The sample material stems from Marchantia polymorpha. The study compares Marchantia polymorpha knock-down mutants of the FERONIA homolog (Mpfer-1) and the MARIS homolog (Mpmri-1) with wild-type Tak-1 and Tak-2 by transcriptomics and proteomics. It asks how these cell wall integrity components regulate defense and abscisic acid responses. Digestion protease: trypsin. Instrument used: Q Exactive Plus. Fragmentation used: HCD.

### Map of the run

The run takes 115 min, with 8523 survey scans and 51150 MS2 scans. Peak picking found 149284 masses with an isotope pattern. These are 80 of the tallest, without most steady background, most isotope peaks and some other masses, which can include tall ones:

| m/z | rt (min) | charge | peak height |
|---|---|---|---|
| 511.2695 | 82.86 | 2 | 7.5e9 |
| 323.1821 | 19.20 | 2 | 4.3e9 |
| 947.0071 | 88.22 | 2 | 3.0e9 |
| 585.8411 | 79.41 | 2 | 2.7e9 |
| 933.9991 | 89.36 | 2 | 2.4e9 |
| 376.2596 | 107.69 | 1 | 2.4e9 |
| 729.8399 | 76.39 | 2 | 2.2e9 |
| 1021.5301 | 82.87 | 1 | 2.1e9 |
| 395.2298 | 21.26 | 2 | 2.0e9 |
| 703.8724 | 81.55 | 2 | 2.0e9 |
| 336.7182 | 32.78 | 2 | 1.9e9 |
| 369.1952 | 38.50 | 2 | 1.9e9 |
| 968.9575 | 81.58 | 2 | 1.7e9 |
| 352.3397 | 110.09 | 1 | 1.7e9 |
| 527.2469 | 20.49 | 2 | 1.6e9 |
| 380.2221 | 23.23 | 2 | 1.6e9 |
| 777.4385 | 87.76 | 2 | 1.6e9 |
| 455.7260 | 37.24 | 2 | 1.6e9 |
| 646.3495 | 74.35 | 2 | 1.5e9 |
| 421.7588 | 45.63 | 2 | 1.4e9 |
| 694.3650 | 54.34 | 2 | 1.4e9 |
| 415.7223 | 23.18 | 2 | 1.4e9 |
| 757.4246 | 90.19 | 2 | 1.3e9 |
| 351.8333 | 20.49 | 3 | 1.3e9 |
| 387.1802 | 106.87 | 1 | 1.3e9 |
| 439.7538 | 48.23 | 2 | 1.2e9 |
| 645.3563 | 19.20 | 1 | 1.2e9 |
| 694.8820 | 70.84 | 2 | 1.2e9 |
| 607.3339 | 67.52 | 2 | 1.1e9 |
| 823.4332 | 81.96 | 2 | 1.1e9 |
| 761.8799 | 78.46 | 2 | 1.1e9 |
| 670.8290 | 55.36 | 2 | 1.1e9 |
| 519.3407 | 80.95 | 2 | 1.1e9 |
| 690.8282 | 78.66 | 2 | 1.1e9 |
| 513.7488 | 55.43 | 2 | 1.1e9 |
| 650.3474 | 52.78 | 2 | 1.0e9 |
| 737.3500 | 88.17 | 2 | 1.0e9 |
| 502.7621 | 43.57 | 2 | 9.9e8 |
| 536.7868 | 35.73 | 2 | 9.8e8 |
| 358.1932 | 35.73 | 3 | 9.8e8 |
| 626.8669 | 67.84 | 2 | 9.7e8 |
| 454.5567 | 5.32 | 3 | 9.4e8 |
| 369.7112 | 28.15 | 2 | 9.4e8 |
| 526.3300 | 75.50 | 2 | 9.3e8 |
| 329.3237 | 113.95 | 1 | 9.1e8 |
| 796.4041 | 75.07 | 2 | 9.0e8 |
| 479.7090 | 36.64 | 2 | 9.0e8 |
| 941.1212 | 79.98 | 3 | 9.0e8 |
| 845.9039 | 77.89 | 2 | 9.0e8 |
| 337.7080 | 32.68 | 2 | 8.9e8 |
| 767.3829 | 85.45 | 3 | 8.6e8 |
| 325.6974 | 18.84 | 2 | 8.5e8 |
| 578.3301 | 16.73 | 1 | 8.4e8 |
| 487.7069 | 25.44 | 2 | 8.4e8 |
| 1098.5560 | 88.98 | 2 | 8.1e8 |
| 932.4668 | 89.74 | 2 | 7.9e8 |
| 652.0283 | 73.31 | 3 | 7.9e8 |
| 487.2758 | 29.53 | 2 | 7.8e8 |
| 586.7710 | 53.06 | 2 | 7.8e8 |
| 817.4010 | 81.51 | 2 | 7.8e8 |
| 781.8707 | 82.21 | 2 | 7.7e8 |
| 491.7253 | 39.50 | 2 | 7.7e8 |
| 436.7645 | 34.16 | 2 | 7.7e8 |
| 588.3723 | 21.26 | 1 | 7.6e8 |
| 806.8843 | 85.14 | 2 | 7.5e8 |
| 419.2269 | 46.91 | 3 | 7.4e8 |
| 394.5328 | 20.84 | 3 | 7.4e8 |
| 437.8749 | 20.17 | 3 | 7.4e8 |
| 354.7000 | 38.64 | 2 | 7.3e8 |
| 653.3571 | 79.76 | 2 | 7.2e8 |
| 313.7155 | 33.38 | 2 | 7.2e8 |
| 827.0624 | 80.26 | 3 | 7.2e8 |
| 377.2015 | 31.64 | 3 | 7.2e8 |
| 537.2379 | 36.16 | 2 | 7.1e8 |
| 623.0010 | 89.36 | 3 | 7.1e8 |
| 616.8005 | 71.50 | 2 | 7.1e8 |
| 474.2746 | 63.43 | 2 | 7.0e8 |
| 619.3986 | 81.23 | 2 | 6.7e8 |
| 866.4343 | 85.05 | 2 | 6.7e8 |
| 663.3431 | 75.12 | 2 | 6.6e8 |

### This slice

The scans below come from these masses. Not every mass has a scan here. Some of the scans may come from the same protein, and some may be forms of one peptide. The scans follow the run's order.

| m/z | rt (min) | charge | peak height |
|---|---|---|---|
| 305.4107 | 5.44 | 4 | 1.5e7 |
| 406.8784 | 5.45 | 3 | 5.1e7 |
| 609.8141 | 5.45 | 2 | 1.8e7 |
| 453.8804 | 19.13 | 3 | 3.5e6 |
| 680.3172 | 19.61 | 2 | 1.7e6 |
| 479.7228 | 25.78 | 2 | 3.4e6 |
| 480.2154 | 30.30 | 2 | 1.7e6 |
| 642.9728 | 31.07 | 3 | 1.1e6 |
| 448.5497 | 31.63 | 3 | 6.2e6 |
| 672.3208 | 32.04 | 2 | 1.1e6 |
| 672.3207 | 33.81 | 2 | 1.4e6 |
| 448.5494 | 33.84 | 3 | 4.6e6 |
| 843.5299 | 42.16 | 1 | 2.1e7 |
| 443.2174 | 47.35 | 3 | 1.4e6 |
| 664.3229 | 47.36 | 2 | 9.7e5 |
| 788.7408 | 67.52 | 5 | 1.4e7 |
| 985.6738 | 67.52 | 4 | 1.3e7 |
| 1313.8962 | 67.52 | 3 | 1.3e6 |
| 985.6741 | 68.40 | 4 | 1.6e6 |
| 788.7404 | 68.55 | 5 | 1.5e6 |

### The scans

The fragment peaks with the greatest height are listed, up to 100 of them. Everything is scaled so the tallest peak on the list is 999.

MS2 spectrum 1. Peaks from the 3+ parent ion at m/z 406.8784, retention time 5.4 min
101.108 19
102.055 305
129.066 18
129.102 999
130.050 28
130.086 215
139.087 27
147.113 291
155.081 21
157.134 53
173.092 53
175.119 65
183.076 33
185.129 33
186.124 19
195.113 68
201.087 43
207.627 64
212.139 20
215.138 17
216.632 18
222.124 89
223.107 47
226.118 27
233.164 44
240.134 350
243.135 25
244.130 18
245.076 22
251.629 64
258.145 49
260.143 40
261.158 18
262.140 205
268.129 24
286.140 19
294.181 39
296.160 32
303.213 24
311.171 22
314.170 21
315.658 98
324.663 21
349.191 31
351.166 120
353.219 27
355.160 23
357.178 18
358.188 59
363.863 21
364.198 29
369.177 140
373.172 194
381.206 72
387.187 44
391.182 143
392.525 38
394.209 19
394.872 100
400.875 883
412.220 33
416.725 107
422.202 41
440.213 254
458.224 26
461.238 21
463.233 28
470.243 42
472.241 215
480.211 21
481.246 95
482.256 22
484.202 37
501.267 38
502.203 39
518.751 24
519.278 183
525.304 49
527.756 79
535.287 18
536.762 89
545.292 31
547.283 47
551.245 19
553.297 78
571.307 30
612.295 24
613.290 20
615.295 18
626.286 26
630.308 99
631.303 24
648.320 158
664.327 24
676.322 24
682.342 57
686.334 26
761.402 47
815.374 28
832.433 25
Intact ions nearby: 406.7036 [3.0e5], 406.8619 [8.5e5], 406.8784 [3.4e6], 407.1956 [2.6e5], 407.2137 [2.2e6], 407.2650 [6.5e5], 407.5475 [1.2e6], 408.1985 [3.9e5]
Peak identities:
147.113 y1
262.140 y2
391.182 y3
519.278 y4
260.143 y4²⁺
648.320 y5
324.663 y5²⁺
761.402 y6
381.206 y6²⁺
832.433 y7
416.725 y7²⁺
481.246 y8²⁺
545.292 y9²⁺
363.863 y9³⁺
258.145 b2
387.187 b3
458.224 b4
571.307 b5
536.762 b9²⁺
129.102 y1-H2O
130.086 y1-NH3
244.130 y2-H2O
373.172 y3-H2O
501.267 y4-H2O
251.629 y4-NH3²⁺
630.308 y5-H2O
315.658 y5-H2O²⁺
472.241 y8-H2O²⁺
240.134 b2-H2O
369.177 b3-H2O
440.213 b4-H2O
553.297 b5-H2O
682.342 b6-H2O
470.243 b8-H2O²⁺
527.756 b9-H2O²⁺
102.055 a1
400.875 precursor-H2O³⁺
157.134 internal AL-CO
173.092 internal EA-CO
183.076 internal EA-H2O
185.129 internal AL
201.087 internal EA
215.138 internal LE-CO
243.135 internal LE
245.076 internal ED
296.160 internal EAL-H2O
314.170 internal EAL
101.108 imm(K)
Match: EKEALEKEDK
Confidence in the match: firm
Runners-up: none found

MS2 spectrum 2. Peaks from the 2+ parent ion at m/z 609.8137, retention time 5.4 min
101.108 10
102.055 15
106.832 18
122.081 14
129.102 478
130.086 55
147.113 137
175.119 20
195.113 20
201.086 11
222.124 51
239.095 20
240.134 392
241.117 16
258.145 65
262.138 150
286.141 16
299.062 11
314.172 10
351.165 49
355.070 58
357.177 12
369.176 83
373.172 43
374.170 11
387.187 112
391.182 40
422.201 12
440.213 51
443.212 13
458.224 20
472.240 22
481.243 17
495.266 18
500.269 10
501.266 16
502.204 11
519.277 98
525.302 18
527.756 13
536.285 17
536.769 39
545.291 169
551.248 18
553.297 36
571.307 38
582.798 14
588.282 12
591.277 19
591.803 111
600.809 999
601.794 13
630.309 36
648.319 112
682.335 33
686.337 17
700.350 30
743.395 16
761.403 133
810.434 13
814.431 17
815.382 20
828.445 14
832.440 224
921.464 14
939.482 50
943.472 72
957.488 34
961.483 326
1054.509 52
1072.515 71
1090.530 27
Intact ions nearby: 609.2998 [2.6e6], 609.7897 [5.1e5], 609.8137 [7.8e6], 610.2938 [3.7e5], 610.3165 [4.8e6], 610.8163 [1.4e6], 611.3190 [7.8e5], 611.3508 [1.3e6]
The same neutral mass as scan 1, in a different charge state and at about the same time. Shared peaks include scan 1's y2, y3, y4, y5, y6, y7, y8²⁺ and y9²⁺.
Peak identities:
147.113 y1
262.138 y2
391.182 y3
519.277 y4
648.319 y5
761.403 y6
832.440 y7
961.483 y8
481.243 y8²⁺
545.291 y9²⁺
258.145 b2
387.187 b3
458.224 b4
571.307 b5
700.350 b6
828.445 b7
957.488 b8
1072.515 b9
129.102 y1-H2O
130.086 y1-NH3
373.172 y3-H2O
501.266 y4-H2O
630.309 y5-H2O
743.395 y6-H2O
814.431 y7-H2O
943.472 y8-H2O
472.240 y8-H2O²⁺
536.285 y9-H2O²⁺
240.134 b2-H2O
241.117 b2-NH3
369.176 b3-H2O
440.213 b4-H2O
553.297 b5-H2O
682.335 b6-H2O
810.434 b7-H2O
939.482 b8-H2O
1054.509 b9-H2O
527.756 b9-H2O²⁺
102.055 a1
600.809 precursor-H2O²⁺
201.086 internal EA
314.172 internal EAL
443.212 internal EALE
500.269 internal LEKE
101.108 imm(K)
Match: EKEALEKEDK
Confidence in the match: firm
Runners-up: none found

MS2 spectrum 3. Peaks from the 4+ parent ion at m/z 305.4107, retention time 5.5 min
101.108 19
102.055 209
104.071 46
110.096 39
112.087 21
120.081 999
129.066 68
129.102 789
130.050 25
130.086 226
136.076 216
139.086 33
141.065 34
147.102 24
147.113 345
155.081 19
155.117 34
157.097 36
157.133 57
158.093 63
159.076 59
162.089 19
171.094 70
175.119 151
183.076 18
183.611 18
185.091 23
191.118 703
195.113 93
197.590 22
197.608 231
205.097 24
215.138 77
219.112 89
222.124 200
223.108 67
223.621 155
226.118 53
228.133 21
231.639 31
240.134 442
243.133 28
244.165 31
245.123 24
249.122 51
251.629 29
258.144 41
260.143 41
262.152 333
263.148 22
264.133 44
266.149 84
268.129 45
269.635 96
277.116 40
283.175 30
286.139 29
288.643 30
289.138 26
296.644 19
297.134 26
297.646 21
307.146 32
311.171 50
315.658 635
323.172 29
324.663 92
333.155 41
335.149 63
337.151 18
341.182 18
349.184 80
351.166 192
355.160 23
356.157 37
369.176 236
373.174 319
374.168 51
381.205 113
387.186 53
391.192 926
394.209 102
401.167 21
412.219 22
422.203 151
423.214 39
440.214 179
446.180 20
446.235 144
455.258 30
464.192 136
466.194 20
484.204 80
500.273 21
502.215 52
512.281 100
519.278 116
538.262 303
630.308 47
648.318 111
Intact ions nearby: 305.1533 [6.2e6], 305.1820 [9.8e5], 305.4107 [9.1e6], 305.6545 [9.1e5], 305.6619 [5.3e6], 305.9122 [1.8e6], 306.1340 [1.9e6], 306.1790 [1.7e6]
Same neutral mass as scan 1, in a different charge state and at about the same time. Recurring here: scan 1's b2, b3, y1, y4, y4²⁺, y5, y5²⁺ and y6²⁺.
Peak identities:
147.113 y1
519.278 y4
260.143 y4²⁺
648.318 y5
324.663 y5²⁺
381.205 y6²⁺
258.144 b2
387.186 b3
129.102 y1-H2O
130.086 y1-NH3
373.174 y3-H2O
251.629 y4-NH3²⁺
630.308 y5-H2O
315.658 y5-H2O²⁺
240.134 b2-H2O
369.176 b3-H2O
185.091 b3-H2O²⁺
440.214 b4-H2O
102.055 a1
500.273 internal LEKE
502.215 internal EKED
101.108 imm(K)
Match: EKEALEKEDK
Confidence in the match: firm
Runners-up: none found

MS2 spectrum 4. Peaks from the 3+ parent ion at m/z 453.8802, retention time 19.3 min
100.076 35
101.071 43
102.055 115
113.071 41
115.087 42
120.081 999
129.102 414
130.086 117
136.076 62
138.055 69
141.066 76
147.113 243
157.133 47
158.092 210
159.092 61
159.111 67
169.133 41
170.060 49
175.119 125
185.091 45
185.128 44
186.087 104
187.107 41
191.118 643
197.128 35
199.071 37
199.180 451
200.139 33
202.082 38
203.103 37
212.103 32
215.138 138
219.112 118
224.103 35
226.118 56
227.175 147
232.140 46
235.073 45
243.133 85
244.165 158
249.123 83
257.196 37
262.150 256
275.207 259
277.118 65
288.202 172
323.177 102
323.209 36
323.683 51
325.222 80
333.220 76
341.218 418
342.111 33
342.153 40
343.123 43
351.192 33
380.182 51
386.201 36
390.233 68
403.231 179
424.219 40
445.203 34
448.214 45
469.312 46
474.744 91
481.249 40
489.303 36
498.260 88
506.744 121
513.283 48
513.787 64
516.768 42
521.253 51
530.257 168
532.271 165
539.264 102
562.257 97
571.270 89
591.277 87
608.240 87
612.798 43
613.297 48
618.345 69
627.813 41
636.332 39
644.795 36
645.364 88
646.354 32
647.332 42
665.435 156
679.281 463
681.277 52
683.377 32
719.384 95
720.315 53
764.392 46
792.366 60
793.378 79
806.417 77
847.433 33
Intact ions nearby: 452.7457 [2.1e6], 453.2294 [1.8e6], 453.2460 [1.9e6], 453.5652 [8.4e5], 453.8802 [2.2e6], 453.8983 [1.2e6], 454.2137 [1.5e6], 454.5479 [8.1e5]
Peak identities:
147.113 y1
275.207 y2
390.233 y3
489.303 y4
636.332 y5
764.392 y6
506.744 y8²⁺
571.270 y9²⁺
644.795 y10²⁺
219.112 b2
129.102 y1-H2O
130.086 y1-NH3
257.196 y2-H2O
187.107 y3-NH3²⁺
847.433 y7-CH4SO
474.744 y8-CH4SO²⁺
539.264 y9-CH4SO²⁺
562.257 y9-H2O²⁺
612.798 y10-CH4SO²⁺
191.118 a2
101.071 imm(Q)
102.055 imm(E)
120.081 imm(F)
613.297 y10-CH4SO²⁺ 13C
Match: AFETM(+15.99)QM(+15.99)VDKK
Confidence in the match: firm
Runners-up: none found

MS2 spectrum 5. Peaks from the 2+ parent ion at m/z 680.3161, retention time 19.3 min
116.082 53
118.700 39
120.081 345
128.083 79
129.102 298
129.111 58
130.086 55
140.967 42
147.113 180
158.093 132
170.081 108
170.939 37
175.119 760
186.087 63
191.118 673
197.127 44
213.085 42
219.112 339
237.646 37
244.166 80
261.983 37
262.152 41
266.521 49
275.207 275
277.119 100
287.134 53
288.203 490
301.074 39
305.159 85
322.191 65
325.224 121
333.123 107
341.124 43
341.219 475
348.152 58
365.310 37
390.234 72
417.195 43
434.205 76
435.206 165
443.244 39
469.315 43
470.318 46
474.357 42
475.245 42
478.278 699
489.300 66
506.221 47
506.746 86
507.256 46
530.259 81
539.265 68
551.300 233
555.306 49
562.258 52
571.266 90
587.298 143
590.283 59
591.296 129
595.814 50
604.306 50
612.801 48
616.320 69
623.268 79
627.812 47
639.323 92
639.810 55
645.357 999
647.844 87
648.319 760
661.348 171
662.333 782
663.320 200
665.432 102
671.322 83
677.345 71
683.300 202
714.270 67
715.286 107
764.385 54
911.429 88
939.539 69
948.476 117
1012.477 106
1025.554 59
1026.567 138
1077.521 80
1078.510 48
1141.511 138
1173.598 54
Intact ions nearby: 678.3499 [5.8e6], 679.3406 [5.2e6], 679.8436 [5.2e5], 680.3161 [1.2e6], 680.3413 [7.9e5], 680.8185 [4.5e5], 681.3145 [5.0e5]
The same neutral mass as scan 4, in a different charge state and at about the same time. Recurring here: that scan's b2, y1, y2, y3, y4, y6, y8²⁺ and y9²⁺.
Peak identities:
147.113 y1
275.207 y2
390.234 y3
489.300 y4
764.385 y6
911.429 y7
1012.477 y8
506.746 y8²⁺
1141.511 y9
571.266 y9²⁺
219.112 b2
348.152 b3
129.102 y1-H2O
130.086 y1-NH3
948.476 y8-CH4SO
1077.521 y9-CH4SO
539.265 y9-CH4SO²⁺
562.258 y9-H2O²⁺
191.118 a2
648.319 precursor-CH4SO²⁺
671.322 precursor-H2O²⁺
120.081 imm(F)
Match: AFETM(+15.99)QM(+15.99)VDKK
Confidence in the match: firm
Runners-up: none found

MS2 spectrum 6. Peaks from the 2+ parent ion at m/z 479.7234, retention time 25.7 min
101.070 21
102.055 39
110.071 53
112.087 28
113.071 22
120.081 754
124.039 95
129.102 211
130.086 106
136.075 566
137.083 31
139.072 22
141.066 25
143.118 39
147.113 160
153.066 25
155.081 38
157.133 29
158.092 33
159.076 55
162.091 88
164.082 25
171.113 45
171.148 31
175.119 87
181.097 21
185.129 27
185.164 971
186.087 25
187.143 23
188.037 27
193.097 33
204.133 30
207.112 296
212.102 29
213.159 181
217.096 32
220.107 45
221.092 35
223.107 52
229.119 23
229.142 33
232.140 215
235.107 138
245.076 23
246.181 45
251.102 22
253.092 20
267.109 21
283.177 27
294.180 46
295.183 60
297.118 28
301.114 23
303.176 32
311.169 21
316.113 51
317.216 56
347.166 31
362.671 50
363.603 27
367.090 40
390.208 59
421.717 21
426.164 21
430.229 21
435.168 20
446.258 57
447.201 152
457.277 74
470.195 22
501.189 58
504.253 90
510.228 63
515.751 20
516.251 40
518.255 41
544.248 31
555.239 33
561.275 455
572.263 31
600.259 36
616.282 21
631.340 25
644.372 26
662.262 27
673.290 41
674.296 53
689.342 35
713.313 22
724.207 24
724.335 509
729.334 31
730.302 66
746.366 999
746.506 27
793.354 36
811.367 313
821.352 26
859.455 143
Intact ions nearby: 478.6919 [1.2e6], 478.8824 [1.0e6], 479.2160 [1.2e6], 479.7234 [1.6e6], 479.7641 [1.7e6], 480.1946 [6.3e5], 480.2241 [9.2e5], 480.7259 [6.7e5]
Peak identities:
175.119 y1
303.176 y3
390.208 y4
504.253 y5
561.275 y6
724.335 y7
362.671 y7²⁺
811.367 y8
235.107 b2
158.092 y1-NH3
544.248 y6-NH3
793.354 y8-H2O
217.096 b2-H2O
207.112 a2
112.087 imm(R-NH3)
120.081 imm(F)
136.075 imm(Y)
Match: FSYGNSGAR
Confidence in the match: firm
Runners-up: none found
Likely also present: VIGQDEAVK (2+, m/z 479.76): y1 147.113, b2 213.159, y2 246.181, y3 317.216, y4 446.258, y6 689.342, y7 746.366, y8 859.455

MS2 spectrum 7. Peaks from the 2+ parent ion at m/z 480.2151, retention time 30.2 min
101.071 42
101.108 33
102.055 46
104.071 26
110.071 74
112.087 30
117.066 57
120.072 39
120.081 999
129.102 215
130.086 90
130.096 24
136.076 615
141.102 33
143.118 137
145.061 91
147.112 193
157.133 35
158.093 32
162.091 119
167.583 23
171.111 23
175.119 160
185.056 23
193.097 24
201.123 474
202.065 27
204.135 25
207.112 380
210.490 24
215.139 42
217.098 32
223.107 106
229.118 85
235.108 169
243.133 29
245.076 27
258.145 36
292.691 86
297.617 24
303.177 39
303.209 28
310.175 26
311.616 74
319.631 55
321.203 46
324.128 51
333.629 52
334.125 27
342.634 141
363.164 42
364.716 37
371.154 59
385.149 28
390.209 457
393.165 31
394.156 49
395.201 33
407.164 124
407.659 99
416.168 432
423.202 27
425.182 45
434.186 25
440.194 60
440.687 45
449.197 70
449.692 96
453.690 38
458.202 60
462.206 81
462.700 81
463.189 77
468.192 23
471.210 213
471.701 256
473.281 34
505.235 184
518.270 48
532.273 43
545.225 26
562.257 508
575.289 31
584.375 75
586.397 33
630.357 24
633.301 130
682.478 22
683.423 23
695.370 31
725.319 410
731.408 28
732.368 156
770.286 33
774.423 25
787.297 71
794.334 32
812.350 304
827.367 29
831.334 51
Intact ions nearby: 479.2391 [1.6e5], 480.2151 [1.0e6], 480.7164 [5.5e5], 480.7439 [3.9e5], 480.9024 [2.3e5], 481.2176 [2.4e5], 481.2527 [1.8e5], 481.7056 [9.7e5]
Relative to scan 6, this peptide measures about 0.98 Da heavier. The peaks in common include that scan's b2, y1, y3 and y4. Moved by the same mass, divided by the ion's charge: that scan's y5 to 505.235, y6 to 562.257, y7 to 725.319, y7²⁺ to 363.164, y8 to 812.350.
Peak identities:
175.119 y1
303.177 y3
390.209 y4
505.235 y5
562.257 y6
725.319 y7
363.164 y7²⁺
812.350 y8
235.108 b2
158.093 y1-NH3
545.225 y6-NH3
794.334 y8-H2O
217.098 b2-H2O
207.112 a2
471.210 precursor-H2O²⁺
471.701 precursor-NH3²⁺
117.066 internal SG-CO
145.061 internal SG
112.087 imm(R-NH3)
120.081 imm(F)
136.076 imm(Y)
Match: FSYGN(+0.98)SGAR
Confidence in the match: firm
Runners-up: none found

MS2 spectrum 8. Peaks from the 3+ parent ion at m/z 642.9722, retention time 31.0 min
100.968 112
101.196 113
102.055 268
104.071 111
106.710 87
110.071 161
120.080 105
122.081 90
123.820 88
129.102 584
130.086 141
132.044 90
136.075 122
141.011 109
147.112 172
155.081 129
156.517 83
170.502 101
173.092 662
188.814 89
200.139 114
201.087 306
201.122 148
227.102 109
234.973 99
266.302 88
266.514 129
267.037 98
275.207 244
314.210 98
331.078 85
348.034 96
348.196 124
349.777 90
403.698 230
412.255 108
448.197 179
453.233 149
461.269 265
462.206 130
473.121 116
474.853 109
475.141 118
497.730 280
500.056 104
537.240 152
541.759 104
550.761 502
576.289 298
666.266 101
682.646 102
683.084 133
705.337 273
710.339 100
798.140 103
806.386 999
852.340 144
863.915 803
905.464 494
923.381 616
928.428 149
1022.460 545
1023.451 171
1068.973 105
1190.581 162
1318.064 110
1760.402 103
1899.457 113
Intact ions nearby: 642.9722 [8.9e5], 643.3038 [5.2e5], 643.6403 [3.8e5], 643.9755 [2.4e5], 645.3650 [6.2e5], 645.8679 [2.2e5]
Peak identities:
147.112 y1
275.207 y2
461.269 y4
576.289 y5
705.337 y6
806.386 y7
403.698 y7²⁺
905.464 y8
453.233 y8²⁺
1190.581 y11
863.915 y16²⁺
928.428 y17²⁺
201.087 b2
852.340 b8
923.381 b9
1022.460 b10
129.102 y1-H2O
130.086 y1-NH3
173.092 a2
201.122 internal VT
102.055 imm(E)
110.071 imm(H)
Match: AEGENHVDAVVTEDGEKK
Confidence in the match: firm
Runners-up: none found

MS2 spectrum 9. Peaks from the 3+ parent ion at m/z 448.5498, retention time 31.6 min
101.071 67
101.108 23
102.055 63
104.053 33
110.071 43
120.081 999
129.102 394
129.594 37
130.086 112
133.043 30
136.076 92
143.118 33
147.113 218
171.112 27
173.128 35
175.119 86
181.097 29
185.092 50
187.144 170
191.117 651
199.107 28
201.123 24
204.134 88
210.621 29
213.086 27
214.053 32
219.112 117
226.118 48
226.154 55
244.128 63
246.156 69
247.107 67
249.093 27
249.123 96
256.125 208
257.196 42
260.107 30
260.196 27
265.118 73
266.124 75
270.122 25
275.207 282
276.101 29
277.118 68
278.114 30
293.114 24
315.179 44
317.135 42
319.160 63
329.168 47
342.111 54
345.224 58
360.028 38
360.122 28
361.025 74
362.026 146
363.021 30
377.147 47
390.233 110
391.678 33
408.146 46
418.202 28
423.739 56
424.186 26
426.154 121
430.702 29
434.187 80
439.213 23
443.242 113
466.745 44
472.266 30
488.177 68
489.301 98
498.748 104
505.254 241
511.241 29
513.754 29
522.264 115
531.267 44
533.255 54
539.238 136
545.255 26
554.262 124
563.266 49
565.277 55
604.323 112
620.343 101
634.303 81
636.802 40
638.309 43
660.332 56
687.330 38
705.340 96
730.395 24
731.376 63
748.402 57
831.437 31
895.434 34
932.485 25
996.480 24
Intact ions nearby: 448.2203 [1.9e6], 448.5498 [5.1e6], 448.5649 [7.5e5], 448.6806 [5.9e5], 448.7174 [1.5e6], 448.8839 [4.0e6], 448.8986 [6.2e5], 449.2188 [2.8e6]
Against scan 5, this peptide measures about 15.99 Da lighter. Recurring here: scan 5's b2, y1, y2, y3 and y4. Shifted by that mass, divided by the ion's charge: that scan's y6 to 748.402, y7 to 895.434, y8 to 996.480, y8²⁺ to 498.748, y9²⁺ to 563.266.
Peak identities:
147.113 y1
275.207 y2
390.233 y3
489.301 y4
620.343 y5
748.402 y6
895.434 y7
996.480 y8
498.748 y8²⁺
563.266 y9²⁺
636.802 y10²⁺
219.112 b2
129.102 y1-H2O
130.086 y1-NH3
257.196 y2-H2O
129.594 y2-NH3²⁺
730.395 y6-H2O
731.376 y6-NH3
831.437 y7-CH4SO
439.213 y7-H2O²⁺
932.485 y8-CH4SO
466.745 y8-CH4SO²⁺
531.267 y9-CH4SO²⁺
554.262 y9-H2O²⁺
191.117 a2
377.147 internal TM(+15.99)Q
101.071 imm(Q)
101.108 imm(K)
102.055 imm(E)
104.053 imm(M)
120.081 imm(F)
Match: AFETM(+15.99)QMVDKK
Confidence in the match: firm
Runners-up: none found

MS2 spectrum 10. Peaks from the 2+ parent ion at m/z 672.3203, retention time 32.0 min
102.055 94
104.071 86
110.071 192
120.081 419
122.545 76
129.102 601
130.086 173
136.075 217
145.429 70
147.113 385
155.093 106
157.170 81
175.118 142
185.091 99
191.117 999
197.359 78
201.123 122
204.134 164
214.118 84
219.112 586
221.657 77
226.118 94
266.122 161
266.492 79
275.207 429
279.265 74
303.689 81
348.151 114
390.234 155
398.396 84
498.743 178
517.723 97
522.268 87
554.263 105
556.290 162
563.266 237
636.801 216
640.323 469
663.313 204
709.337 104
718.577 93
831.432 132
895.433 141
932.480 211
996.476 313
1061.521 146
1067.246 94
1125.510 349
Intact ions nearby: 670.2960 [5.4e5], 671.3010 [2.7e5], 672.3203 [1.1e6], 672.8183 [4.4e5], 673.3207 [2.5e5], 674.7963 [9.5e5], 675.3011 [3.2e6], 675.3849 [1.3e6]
Same neutral mass as scan 9, at another charge and at about the same time. Recurring here: scan 9's y1, y2, y3, y7, y8, y8²⁺, y9²⁺ and y10²⁺.
Peak identities:
147.113 y1
275.207 y2
390.234 y3
895.433 y7
996.476 y8
498.743 y8²⁺
1125.510 y9
563.266 y9²⁺
636.801 y10²⁺
219.112 b2
348.151 b3
129.102 y1-H2O
130.086 y1-NH3
831.432 y7-CH4SO
932.480 y8-CH4SO
1061.521 y9-CH4SO
554.263 y9-H2O²⁺
191.117 a2
640.323 precursor-CH4SO²⁺
663.313 precursor-H2O²⁺
102.055 imm(E)
120.081 imm(F)
Match: AFETM(+15.99)QMVDKK
Confidence in the match: fair
Runners-up: AFETMQM(+15.99)VDKK, speculative

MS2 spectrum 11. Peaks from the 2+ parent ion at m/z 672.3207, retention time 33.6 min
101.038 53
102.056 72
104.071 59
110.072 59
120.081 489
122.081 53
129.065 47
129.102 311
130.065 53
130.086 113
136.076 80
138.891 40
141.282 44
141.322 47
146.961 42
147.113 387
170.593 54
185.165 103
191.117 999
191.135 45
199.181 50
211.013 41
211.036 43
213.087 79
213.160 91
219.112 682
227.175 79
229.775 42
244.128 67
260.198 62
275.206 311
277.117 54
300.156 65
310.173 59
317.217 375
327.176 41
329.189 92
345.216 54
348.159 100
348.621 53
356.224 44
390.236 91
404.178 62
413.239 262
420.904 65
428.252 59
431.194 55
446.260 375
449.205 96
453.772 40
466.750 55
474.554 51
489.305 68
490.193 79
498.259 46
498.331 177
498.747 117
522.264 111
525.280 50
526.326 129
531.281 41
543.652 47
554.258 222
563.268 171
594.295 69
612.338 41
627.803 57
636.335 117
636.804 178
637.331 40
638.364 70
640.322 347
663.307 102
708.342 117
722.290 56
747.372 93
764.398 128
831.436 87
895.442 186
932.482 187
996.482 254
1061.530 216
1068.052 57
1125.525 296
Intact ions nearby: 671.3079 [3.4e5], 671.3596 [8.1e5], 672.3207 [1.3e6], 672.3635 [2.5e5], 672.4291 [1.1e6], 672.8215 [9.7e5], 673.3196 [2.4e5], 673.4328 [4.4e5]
The same neutral mass as scan 9, at another charge, but 2 min later. A modification may sit on another residue here, which would move the fragments between the two sites. Recurring here: scan 9's y2, y3, y4, y7, y8, y8²⁺, y9²⁺ and y10²⁺.
Peak identities:
147.113 y1
275.206 y2
390.236 y3
489.305 y4
636.335 y5
764.398 y6
895.442 y7
996.482 y8
498.747 y8²⁺
1125.525 y9
563.268 y9²⁺
636.804 y10²⁺
219.112 b2
348.159 b3
449.205 b4
129.102 y1-H2O
130.086 y1-NH3
747.372 y6-NH3
831.436 y7-CH4SO
932.482 y8-CH4SO
466.750 y8-CH4SO²⁺
1061.530 y9-CH4SO
554.258 y9-H2O²⁺
627.803 y10-H2O²⁺
431.194 b4-H2O
191.117 a2
640.322 precursor-CH4SO²⁺
663.307 precursor-H2O²⁺
244.128 internal DK
277.117 internal FE
102.056 imm(E)
120.081 imm(F)
Match: AFETMQM(+15.99)VDKK
Confidence in the match: firm
Runners-up: none found

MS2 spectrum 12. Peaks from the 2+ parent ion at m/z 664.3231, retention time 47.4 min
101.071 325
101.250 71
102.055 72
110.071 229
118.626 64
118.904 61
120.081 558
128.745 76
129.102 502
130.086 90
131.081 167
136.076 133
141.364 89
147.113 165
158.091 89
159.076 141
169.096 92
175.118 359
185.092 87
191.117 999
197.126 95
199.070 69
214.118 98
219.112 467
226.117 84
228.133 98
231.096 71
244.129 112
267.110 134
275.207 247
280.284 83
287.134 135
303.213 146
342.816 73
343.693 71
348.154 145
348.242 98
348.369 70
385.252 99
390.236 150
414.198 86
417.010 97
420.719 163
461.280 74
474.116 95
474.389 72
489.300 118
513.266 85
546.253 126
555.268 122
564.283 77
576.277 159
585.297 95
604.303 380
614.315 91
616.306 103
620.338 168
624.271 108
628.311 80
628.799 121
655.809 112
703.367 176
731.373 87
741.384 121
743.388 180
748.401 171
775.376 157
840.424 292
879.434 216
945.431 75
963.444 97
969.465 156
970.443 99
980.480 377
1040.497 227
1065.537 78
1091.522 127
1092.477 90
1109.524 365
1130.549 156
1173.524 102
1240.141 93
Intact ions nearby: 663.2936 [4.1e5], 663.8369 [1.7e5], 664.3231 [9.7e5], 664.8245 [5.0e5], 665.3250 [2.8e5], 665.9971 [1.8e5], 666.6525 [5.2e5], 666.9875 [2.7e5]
Compared with scan 11, this peptide measures about 16.00 Da lighter. Shared peaks include that scan's b2, b3, y1, y2, y3 and y4. Moved by the same mass: scan 11's y5 to 620.338, y6 to 748.401, y7 to 879.434, y8 to 980.480, y9 to 1109.524.
Peak identities:
147.113 y1
275.207 y2
390.236 y3
489.300 y4
620.338 y5
748.401 y6
879.434 y7
980.480 y8
1109.524 y9
555.268 y9²⁺
628.799 y10²⁺
219.112 b2
348.154 b3
129.102 y1-H2O
130.086 y1-NH3
731.373 y6-NH3
1091.522 y9-H2O
191.117 a2
655.809 precursor-NH3²⁺
101.071 imm(Q)
102.055 imm(E)
120.081 imm(F)
Match: AFETMQMVDKK
Confidence in the match: firm
Runners-up: none found

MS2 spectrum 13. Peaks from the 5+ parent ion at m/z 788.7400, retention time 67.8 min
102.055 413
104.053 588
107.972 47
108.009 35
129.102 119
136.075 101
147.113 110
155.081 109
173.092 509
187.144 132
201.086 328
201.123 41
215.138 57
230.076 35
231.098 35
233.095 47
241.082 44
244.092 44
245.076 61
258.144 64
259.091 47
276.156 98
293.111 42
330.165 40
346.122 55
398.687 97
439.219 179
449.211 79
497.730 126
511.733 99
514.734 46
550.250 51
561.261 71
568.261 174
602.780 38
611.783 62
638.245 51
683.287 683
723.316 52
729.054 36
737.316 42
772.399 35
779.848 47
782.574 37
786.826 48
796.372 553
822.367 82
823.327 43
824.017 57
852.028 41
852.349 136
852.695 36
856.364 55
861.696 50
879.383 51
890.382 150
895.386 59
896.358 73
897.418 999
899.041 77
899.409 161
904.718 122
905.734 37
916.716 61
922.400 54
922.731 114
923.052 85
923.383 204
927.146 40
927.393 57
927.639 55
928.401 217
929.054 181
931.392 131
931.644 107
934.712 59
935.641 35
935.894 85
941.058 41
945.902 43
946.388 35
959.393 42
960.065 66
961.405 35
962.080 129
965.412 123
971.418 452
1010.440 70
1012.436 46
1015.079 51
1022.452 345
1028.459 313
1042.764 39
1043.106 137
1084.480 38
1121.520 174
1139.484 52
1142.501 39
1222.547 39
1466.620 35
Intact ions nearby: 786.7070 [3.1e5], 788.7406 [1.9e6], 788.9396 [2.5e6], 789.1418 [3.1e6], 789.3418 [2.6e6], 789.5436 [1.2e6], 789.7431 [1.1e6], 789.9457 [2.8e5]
Compared with scan 8, this peptide measures about 2012.77 Da heavier. The peaks in common include that scan's b2, b8, b9, b10 and y1.
Peak identities:
147.113 y1
276.156 y2
439.219 y3
568.261 y4
683.287 y5
796.372 y6
398.687 y6²⁺
897.418 y7
449.211 y7²⁺
1028.459 y8
514.734 y8²⁺
201.086 b2
638.245 b6
737.316 b7
852.349 b8
923.383 b9
1022.452 b10
511.733 b10²⁺
1121.520 b11
561.261 b11²⁺
1222.547 b12
611.783 b12²⁺
1466.620 b14
852.028 b23³⁺
890.382 b24³⁺
928.401 b25³⁺
971.418 b26³⁺
1015.079 b27³⁺
129.102 y1-H2O
258.144 y2-H2O
550.250 y4-H2O
1010.440 y8-H2O
1139.484 y9-H2O
602.780 b12-H2O²⁺
173.092 a2
895.386 a9
187.144 internal TL-CO
201.123 internal VT
215.138 internal TL
230.076 internal DN
231.098 internal TE
233.095 internal MT
241.082 internal EE-H2O
244.092 internal EN
245.076 internal ED
259.091 internal EE
293.111 internal EY
330.165 internal VTE
346.122 internal TED
102.055 imm(E)
104.053 imm(M)
136.075 imm(Y)
Match: AEGENHVDAVVTEDGEKKEEEEEDNEMTLDEYEK
Confidence in the match: firm
Runners-up: none found

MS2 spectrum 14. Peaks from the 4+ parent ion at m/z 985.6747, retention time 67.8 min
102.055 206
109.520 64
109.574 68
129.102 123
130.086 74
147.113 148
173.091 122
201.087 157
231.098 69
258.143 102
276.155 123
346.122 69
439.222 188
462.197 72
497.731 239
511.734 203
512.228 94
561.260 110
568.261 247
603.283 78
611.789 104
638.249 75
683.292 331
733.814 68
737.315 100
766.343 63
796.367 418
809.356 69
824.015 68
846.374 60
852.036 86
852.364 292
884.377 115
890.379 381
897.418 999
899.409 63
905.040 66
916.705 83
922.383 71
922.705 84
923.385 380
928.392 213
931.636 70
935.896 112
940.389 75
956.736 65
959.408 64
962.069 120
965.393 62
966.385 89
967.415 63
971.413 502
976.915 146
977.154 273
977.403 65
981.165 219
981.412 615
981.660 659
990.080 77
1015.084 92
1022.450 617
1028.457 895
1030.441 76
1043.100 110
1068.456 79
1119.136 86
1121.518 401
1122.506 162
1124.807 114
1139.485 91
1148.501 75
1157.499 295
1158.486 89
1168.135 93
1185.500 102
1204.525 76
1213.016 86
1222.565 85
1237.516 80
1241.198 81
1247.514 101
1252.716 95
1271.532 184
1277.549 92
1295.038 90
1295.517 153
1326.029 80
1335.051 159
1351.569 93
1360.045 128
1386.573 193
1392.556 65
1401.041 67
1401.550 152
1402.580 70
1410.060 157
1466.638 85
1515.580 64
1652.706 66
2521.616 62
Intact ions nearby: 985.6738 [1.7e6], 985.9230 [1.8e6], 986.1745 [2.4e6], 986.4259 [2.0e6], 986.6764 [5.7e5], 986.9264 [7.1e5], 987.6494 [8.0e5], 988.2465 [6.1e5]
Same neutral mass as scan 13, at another charge and at about the same time. The peaks in common include scan 13's y1, y2, y3, y4, y5, y6, y7 and y8.
Peak identities:
147.113 y1
276.155 y2
439.222 y3
568.261 y4
683.292 y5
796.367 y6
897.418 y7
1028.457 y8
1157.499 y9
1271.532 y10
1386.573 y11
1237.516 y20²⁺
1295.038 y21²⁺
1410.060 y23²⁺
940.389 y23³⁺
1068.456 y27³⁺
201.087 b2
638.249 b6
737.315 b7
923.385 b9
462.197 b9²⁺
1022.450 b10
511.734 b10²⁺
1121.518 b11
561.260 b11²⁺
1222.565 b12
611.789 b12²⁺
1466.638 b14
733.814 b14²⁺
1652.706 b16
1148.501 b21²⁺
1213.016 b22²⁺
1277.549 b23²⁺
852.036 b23³⁺
1335.051 b24²⁺
890.379 b24³⁺
928.392 b25³⁺
971.413 b26³⁺
1015.084 b27³⁺
1124.807 b30³⁺
129.102 y1-H2O
130.086 y1-NH3
258.143 y2-H2O
1139.485 y9-H2O
1401.550 y23-NH3²⁺
603.283 b12-NH3²⁺
1204.525 b22-NH3²⁺
173.091 a2
981.165 precursor-H2O⁴⁺
981.412 precursor-NH3⁴⁺
231.098 internal TE
346.122 internal TED
102.055 imm(E)
981.660 precursor-NH3⁴⁺ 13C
Match: AEGENHVDAVVTEDGEKKEEEEEDNEMTLDEYEK
Confidence in the match: firm
Runners-up: none found

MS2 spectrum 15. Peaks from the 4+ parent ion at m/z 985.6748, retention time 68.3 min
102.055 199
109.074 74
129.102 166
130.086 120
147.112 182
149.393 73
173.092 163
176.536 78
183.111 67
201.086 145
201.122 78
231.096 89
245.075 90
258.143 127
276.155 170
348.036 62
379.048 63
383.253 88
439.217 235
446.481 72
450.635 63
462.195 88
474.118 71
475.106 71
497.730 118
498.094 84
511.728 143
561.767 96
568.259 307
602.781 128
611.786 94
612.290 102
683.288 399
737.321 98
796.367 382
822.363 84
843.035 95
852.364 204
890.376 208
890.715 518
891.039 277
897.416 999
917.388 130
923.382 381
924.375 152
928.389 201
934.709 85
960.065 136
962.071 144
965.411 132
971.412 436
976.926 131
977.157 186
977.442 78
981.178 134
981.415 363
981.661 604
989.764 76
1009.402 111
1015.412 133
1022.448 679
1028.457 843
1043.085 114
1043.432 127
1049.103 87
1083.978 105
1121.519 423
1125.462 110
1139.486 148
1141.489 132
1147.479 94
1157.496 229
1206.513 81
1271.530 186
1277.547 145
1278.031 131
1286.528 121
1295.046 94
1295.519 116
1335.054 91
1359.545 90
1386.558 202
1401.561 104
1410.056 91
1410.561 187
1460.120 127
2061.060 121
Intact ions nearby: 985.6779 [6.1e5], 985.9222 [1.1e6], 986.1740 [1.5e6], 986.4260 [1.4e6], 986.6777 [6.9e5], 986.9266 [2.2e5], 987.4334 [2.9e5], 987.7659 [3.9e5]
Same precursor as scan 14. Recurring here: scan 14's y6, y7, y8, y9, y10, y11, y21²⁺ and y23²⁺.
Peak identities:
147.112 y1
276.155 y2
439.217 y3
568.259 y4
683.288 y5
796.367 y6
897.416 y7
1028.457 y8
1157.496 y9
1271.530 y10
1386.558 y11
1295.046 y21²⁺
1359.545 y22²⁺
1410.056 y23²⁺
201.086 b2
737.321 b7
923.382 b9
462.195 b9²⁺
1022.448 b10
511.728 b10²⁺
1121.519 b11
611.786 b12²⁺
1083.978 b20²⁺
1277.547 b23²⁺
1335.054 b24²⁺
890.376 b24³⁺
928.389 b25³⁺
971.412 b26³⁺
129.102 y1-H2O
130.086 y1-NH3
258.143 y2-H2O
1139.486 y9-H2O
1286.528 y21-NH3²⁺
1401.561 y23-NH3²⁺
602.781 b12-H2O²⁺
173.092 a2
981.178 precursor-H2O⁴⁺
981.415 precursor-NH3⁴⁺
183.111 internal VT-H2O
201.122 internal VT
231.096 internal TE
245.075 internal ED
102.055 imm(E)
612.290 b12²⁺ 13C
890.715 b24³⁺ 13C
981.661 precursor-NH3⁴⁺ 13C
1410.561 y23²⁺ 13C
Match: AEGENHVDAVVTEDGEKKEEEEEDNEMTLDEYEK
Confidence in the match: firm
Runners-up: none found

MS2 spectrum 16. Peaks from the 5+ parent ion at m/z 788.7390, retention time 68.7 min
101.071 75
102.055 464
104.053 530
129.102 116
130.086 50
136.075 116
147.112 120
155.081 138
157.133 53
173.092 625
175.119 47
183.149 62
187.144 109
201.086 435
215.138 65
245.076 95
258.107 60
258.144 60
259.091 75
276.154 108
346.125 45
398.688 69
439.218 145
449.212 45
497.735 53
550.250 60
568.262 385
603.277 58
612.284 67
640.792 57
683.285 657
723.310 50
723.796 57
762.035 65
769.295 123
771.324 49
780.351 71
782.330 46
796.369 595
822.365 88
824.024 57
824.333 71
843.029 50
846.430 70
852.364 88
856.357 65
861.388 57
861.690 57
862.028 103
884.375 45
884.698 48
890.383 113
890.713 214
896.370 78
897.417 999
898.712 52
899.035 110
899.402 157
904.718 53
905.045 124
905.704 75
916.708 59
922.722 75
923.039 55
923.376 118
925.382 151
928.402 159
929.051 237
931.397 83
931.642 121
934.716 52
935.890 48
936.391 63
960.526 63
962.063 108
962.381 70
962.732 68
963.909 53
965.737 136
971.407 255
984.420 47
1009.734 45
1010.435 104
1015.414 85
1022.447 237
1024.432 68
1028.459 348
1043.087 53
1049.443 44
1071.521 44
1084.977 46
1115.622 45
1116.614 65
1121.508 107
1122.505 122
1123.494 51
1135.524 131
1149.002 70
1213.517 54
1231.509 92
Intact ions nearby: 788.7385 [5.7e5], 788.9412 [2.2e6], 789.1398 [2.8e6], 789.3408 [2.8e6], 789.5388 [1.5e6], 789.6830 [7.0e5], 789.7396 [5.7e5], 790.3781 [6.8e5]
The same precursor as scan 13. Shared peaks include that scan's y3, y4, y5, y6, y6²⁺, y7, y7²⁺ and y8.
Peak identities:
147.112 y1
276.154 y2
439.218 y3
568.262 y4
683.285 y5
796.369 y6
398.688 y6²⁺
897.417 y7
449.212 y7²⁺
1028.459 y8
201.086 b2
258.107 b3
923.376 b9
1022.447 b10
1121.508 b11
890.383 b24³⁺
928.402 b25³⁺
971.407 b26³⁺
129.102 y1-H2O
130.086 y1-NH3
258.144 y2-H2O
550.250 y4-H2O
1010.435 y8-H2O
603.277 b12-NH3²⁺
173.092 a2
187.144 internal TL-CO
215.138 internal TL
245.076 internal ED
259.091 internal EE
346.125 internal TED
102.055 imm(E)
104.053 imm(M)
136.075 imm(Y)
890.713 b24³⁺ 13C
1122.505 b11 13C
Match: AEGENHVDAVVTEDGEKKEEEEEDNEMTLDEYEK
Confidence in the match: good
Runners-up: none found
Likely also present: DM(+15.99)AVHGGNFQGTPIGVSMDNM(+15.99)R (3+, m/z 789.35): y1 175.119, y6 769.295, y8 925.382, y10 1135.524, b12 1231.509

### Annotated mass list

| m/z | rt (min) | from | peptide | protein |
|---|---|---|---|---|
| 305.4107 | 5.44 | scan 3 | EKEALEKEDK | Hyaluronan/mRNA-binding protein domain-containing protein (A0AAF6B6A8) |
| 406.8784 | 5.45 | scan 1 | EKEALEKEDK | Hyaluronan/mRNA-binding protein domain-containing protein (A0AAF6B6A8) |
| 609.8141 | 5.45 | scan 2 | EKEALEKEDK | Hyaluronan/mRNA-binding protein domain-containing protein (A0AAF6B6A8) |
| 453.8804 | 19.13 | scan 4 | AFETM(+15.99)QM(+15.99)VDKK | Hyaluronan/mRNA-binding protein domain-containing protein (A0AAF6B6A8) |
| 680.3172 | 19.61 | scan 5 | AFETM(+15.99)QM(+15.99)VDKK | Hyaluronan/mRNA-binding protein domain-containing protein (A0AAF6B6A8) |
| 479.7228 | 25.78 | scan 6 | FSYGNSGAR | Hyaluronan/mRNA-binding protein domain-containing protein (A0AAF6B6A8) |
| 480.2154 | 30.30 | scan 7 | FSYGN(+0.98)SGAR | Hyaluronan/mRNA-binding protein domain-containing protein (A0AAF6B6A8) |
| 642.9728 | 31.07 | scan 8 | AEGENHVDAVVTEDGEKK | Hyaluronan/mRNA-binding protein domain-containing protein (A0AAF6B6A8) |
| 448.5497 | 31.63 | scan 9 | AFETM(+15.99)QMVDKK | Hyaluronan/mRNA-binding protein domain-containing protein (A0AAF6B6A8) |
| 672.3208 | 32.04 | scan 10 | AFETM(+15.99)QMVDKK (site uncertain) | Hyaluronan/mRNA-binding protein domain-containing protein (A0AAF6B6A8) |
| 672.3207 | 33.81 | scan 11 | AFETMQM(+15.99)VDKK | Hyaluronan/mRNA-binding protein domain-containing protein (A0AAF6B6A8) |
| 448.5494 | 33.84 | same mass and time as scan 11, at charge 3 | AFETMQM(+15.99)VDKK | Hyaluronan/mRNA-binding protein domain-containing protein (A0AAF6B6A8) |
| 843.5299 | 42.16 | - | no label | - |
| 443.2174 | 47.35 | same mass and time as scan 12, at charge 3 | AFETMQMVDKK | Hyaluronan/mRNA-binding protein domain-containing protein (A0AAF6B6A8) |
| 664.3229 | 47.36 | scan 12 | AFETMQMVDKK | Hyaluronan/mRNA-binding protein domain-containing protein (A0AAF6B6A8) |
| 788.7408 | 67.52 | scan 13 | AEGENHVDAVVTEDGEKKEEEEEDNEMTLDEYEK | Hyaluronan/mRNA-binding protein domain-containing protein (A0AAF6B6A8) |
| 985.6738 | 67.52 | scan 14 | AEGENHVDAVVTEDGEKKEEEEEDNEMTLDEYEK | Hyaluronan/mRNA-binding protein domain-containing protein (A0AAF6B6A8) |
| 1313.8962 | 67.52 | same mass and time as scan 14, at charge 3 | AEGENHVDAVVTEDGEKKEEEEEDNEMTLDEYEK | Hyaluronan/mRNA-binding protein domain-containing protein (A0AAF6B6A8) |
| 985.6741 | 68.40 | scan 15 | AEGENHVDAVVTEDGEKKEEEEEDNEMTLDEYEK | Hyaluronan/mRNA-binding protein domain-containing protein (A0AAF6B6A8) |
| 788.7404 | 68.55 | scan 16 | AEGENHVDAVVTEDGEKKEEEEEDNEMTLDEYEK | Hyaluronan/mRNA-binding protein domain-containing protein (A0AAF6B6A8) |

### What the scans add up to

- Scans 1, 2, 3, 4, 5, 6, 7, 8, 9, 10, 11, 12, 13, 14, 15 and 16: 5 peptides of Hyaluronan/mRNA-binding protein domain-containing protein (Mp_4g04410, A0AAF6B6A8). These scans cover residues 247-280, 304-314, 334-343 and 362-370 of its 419 residues.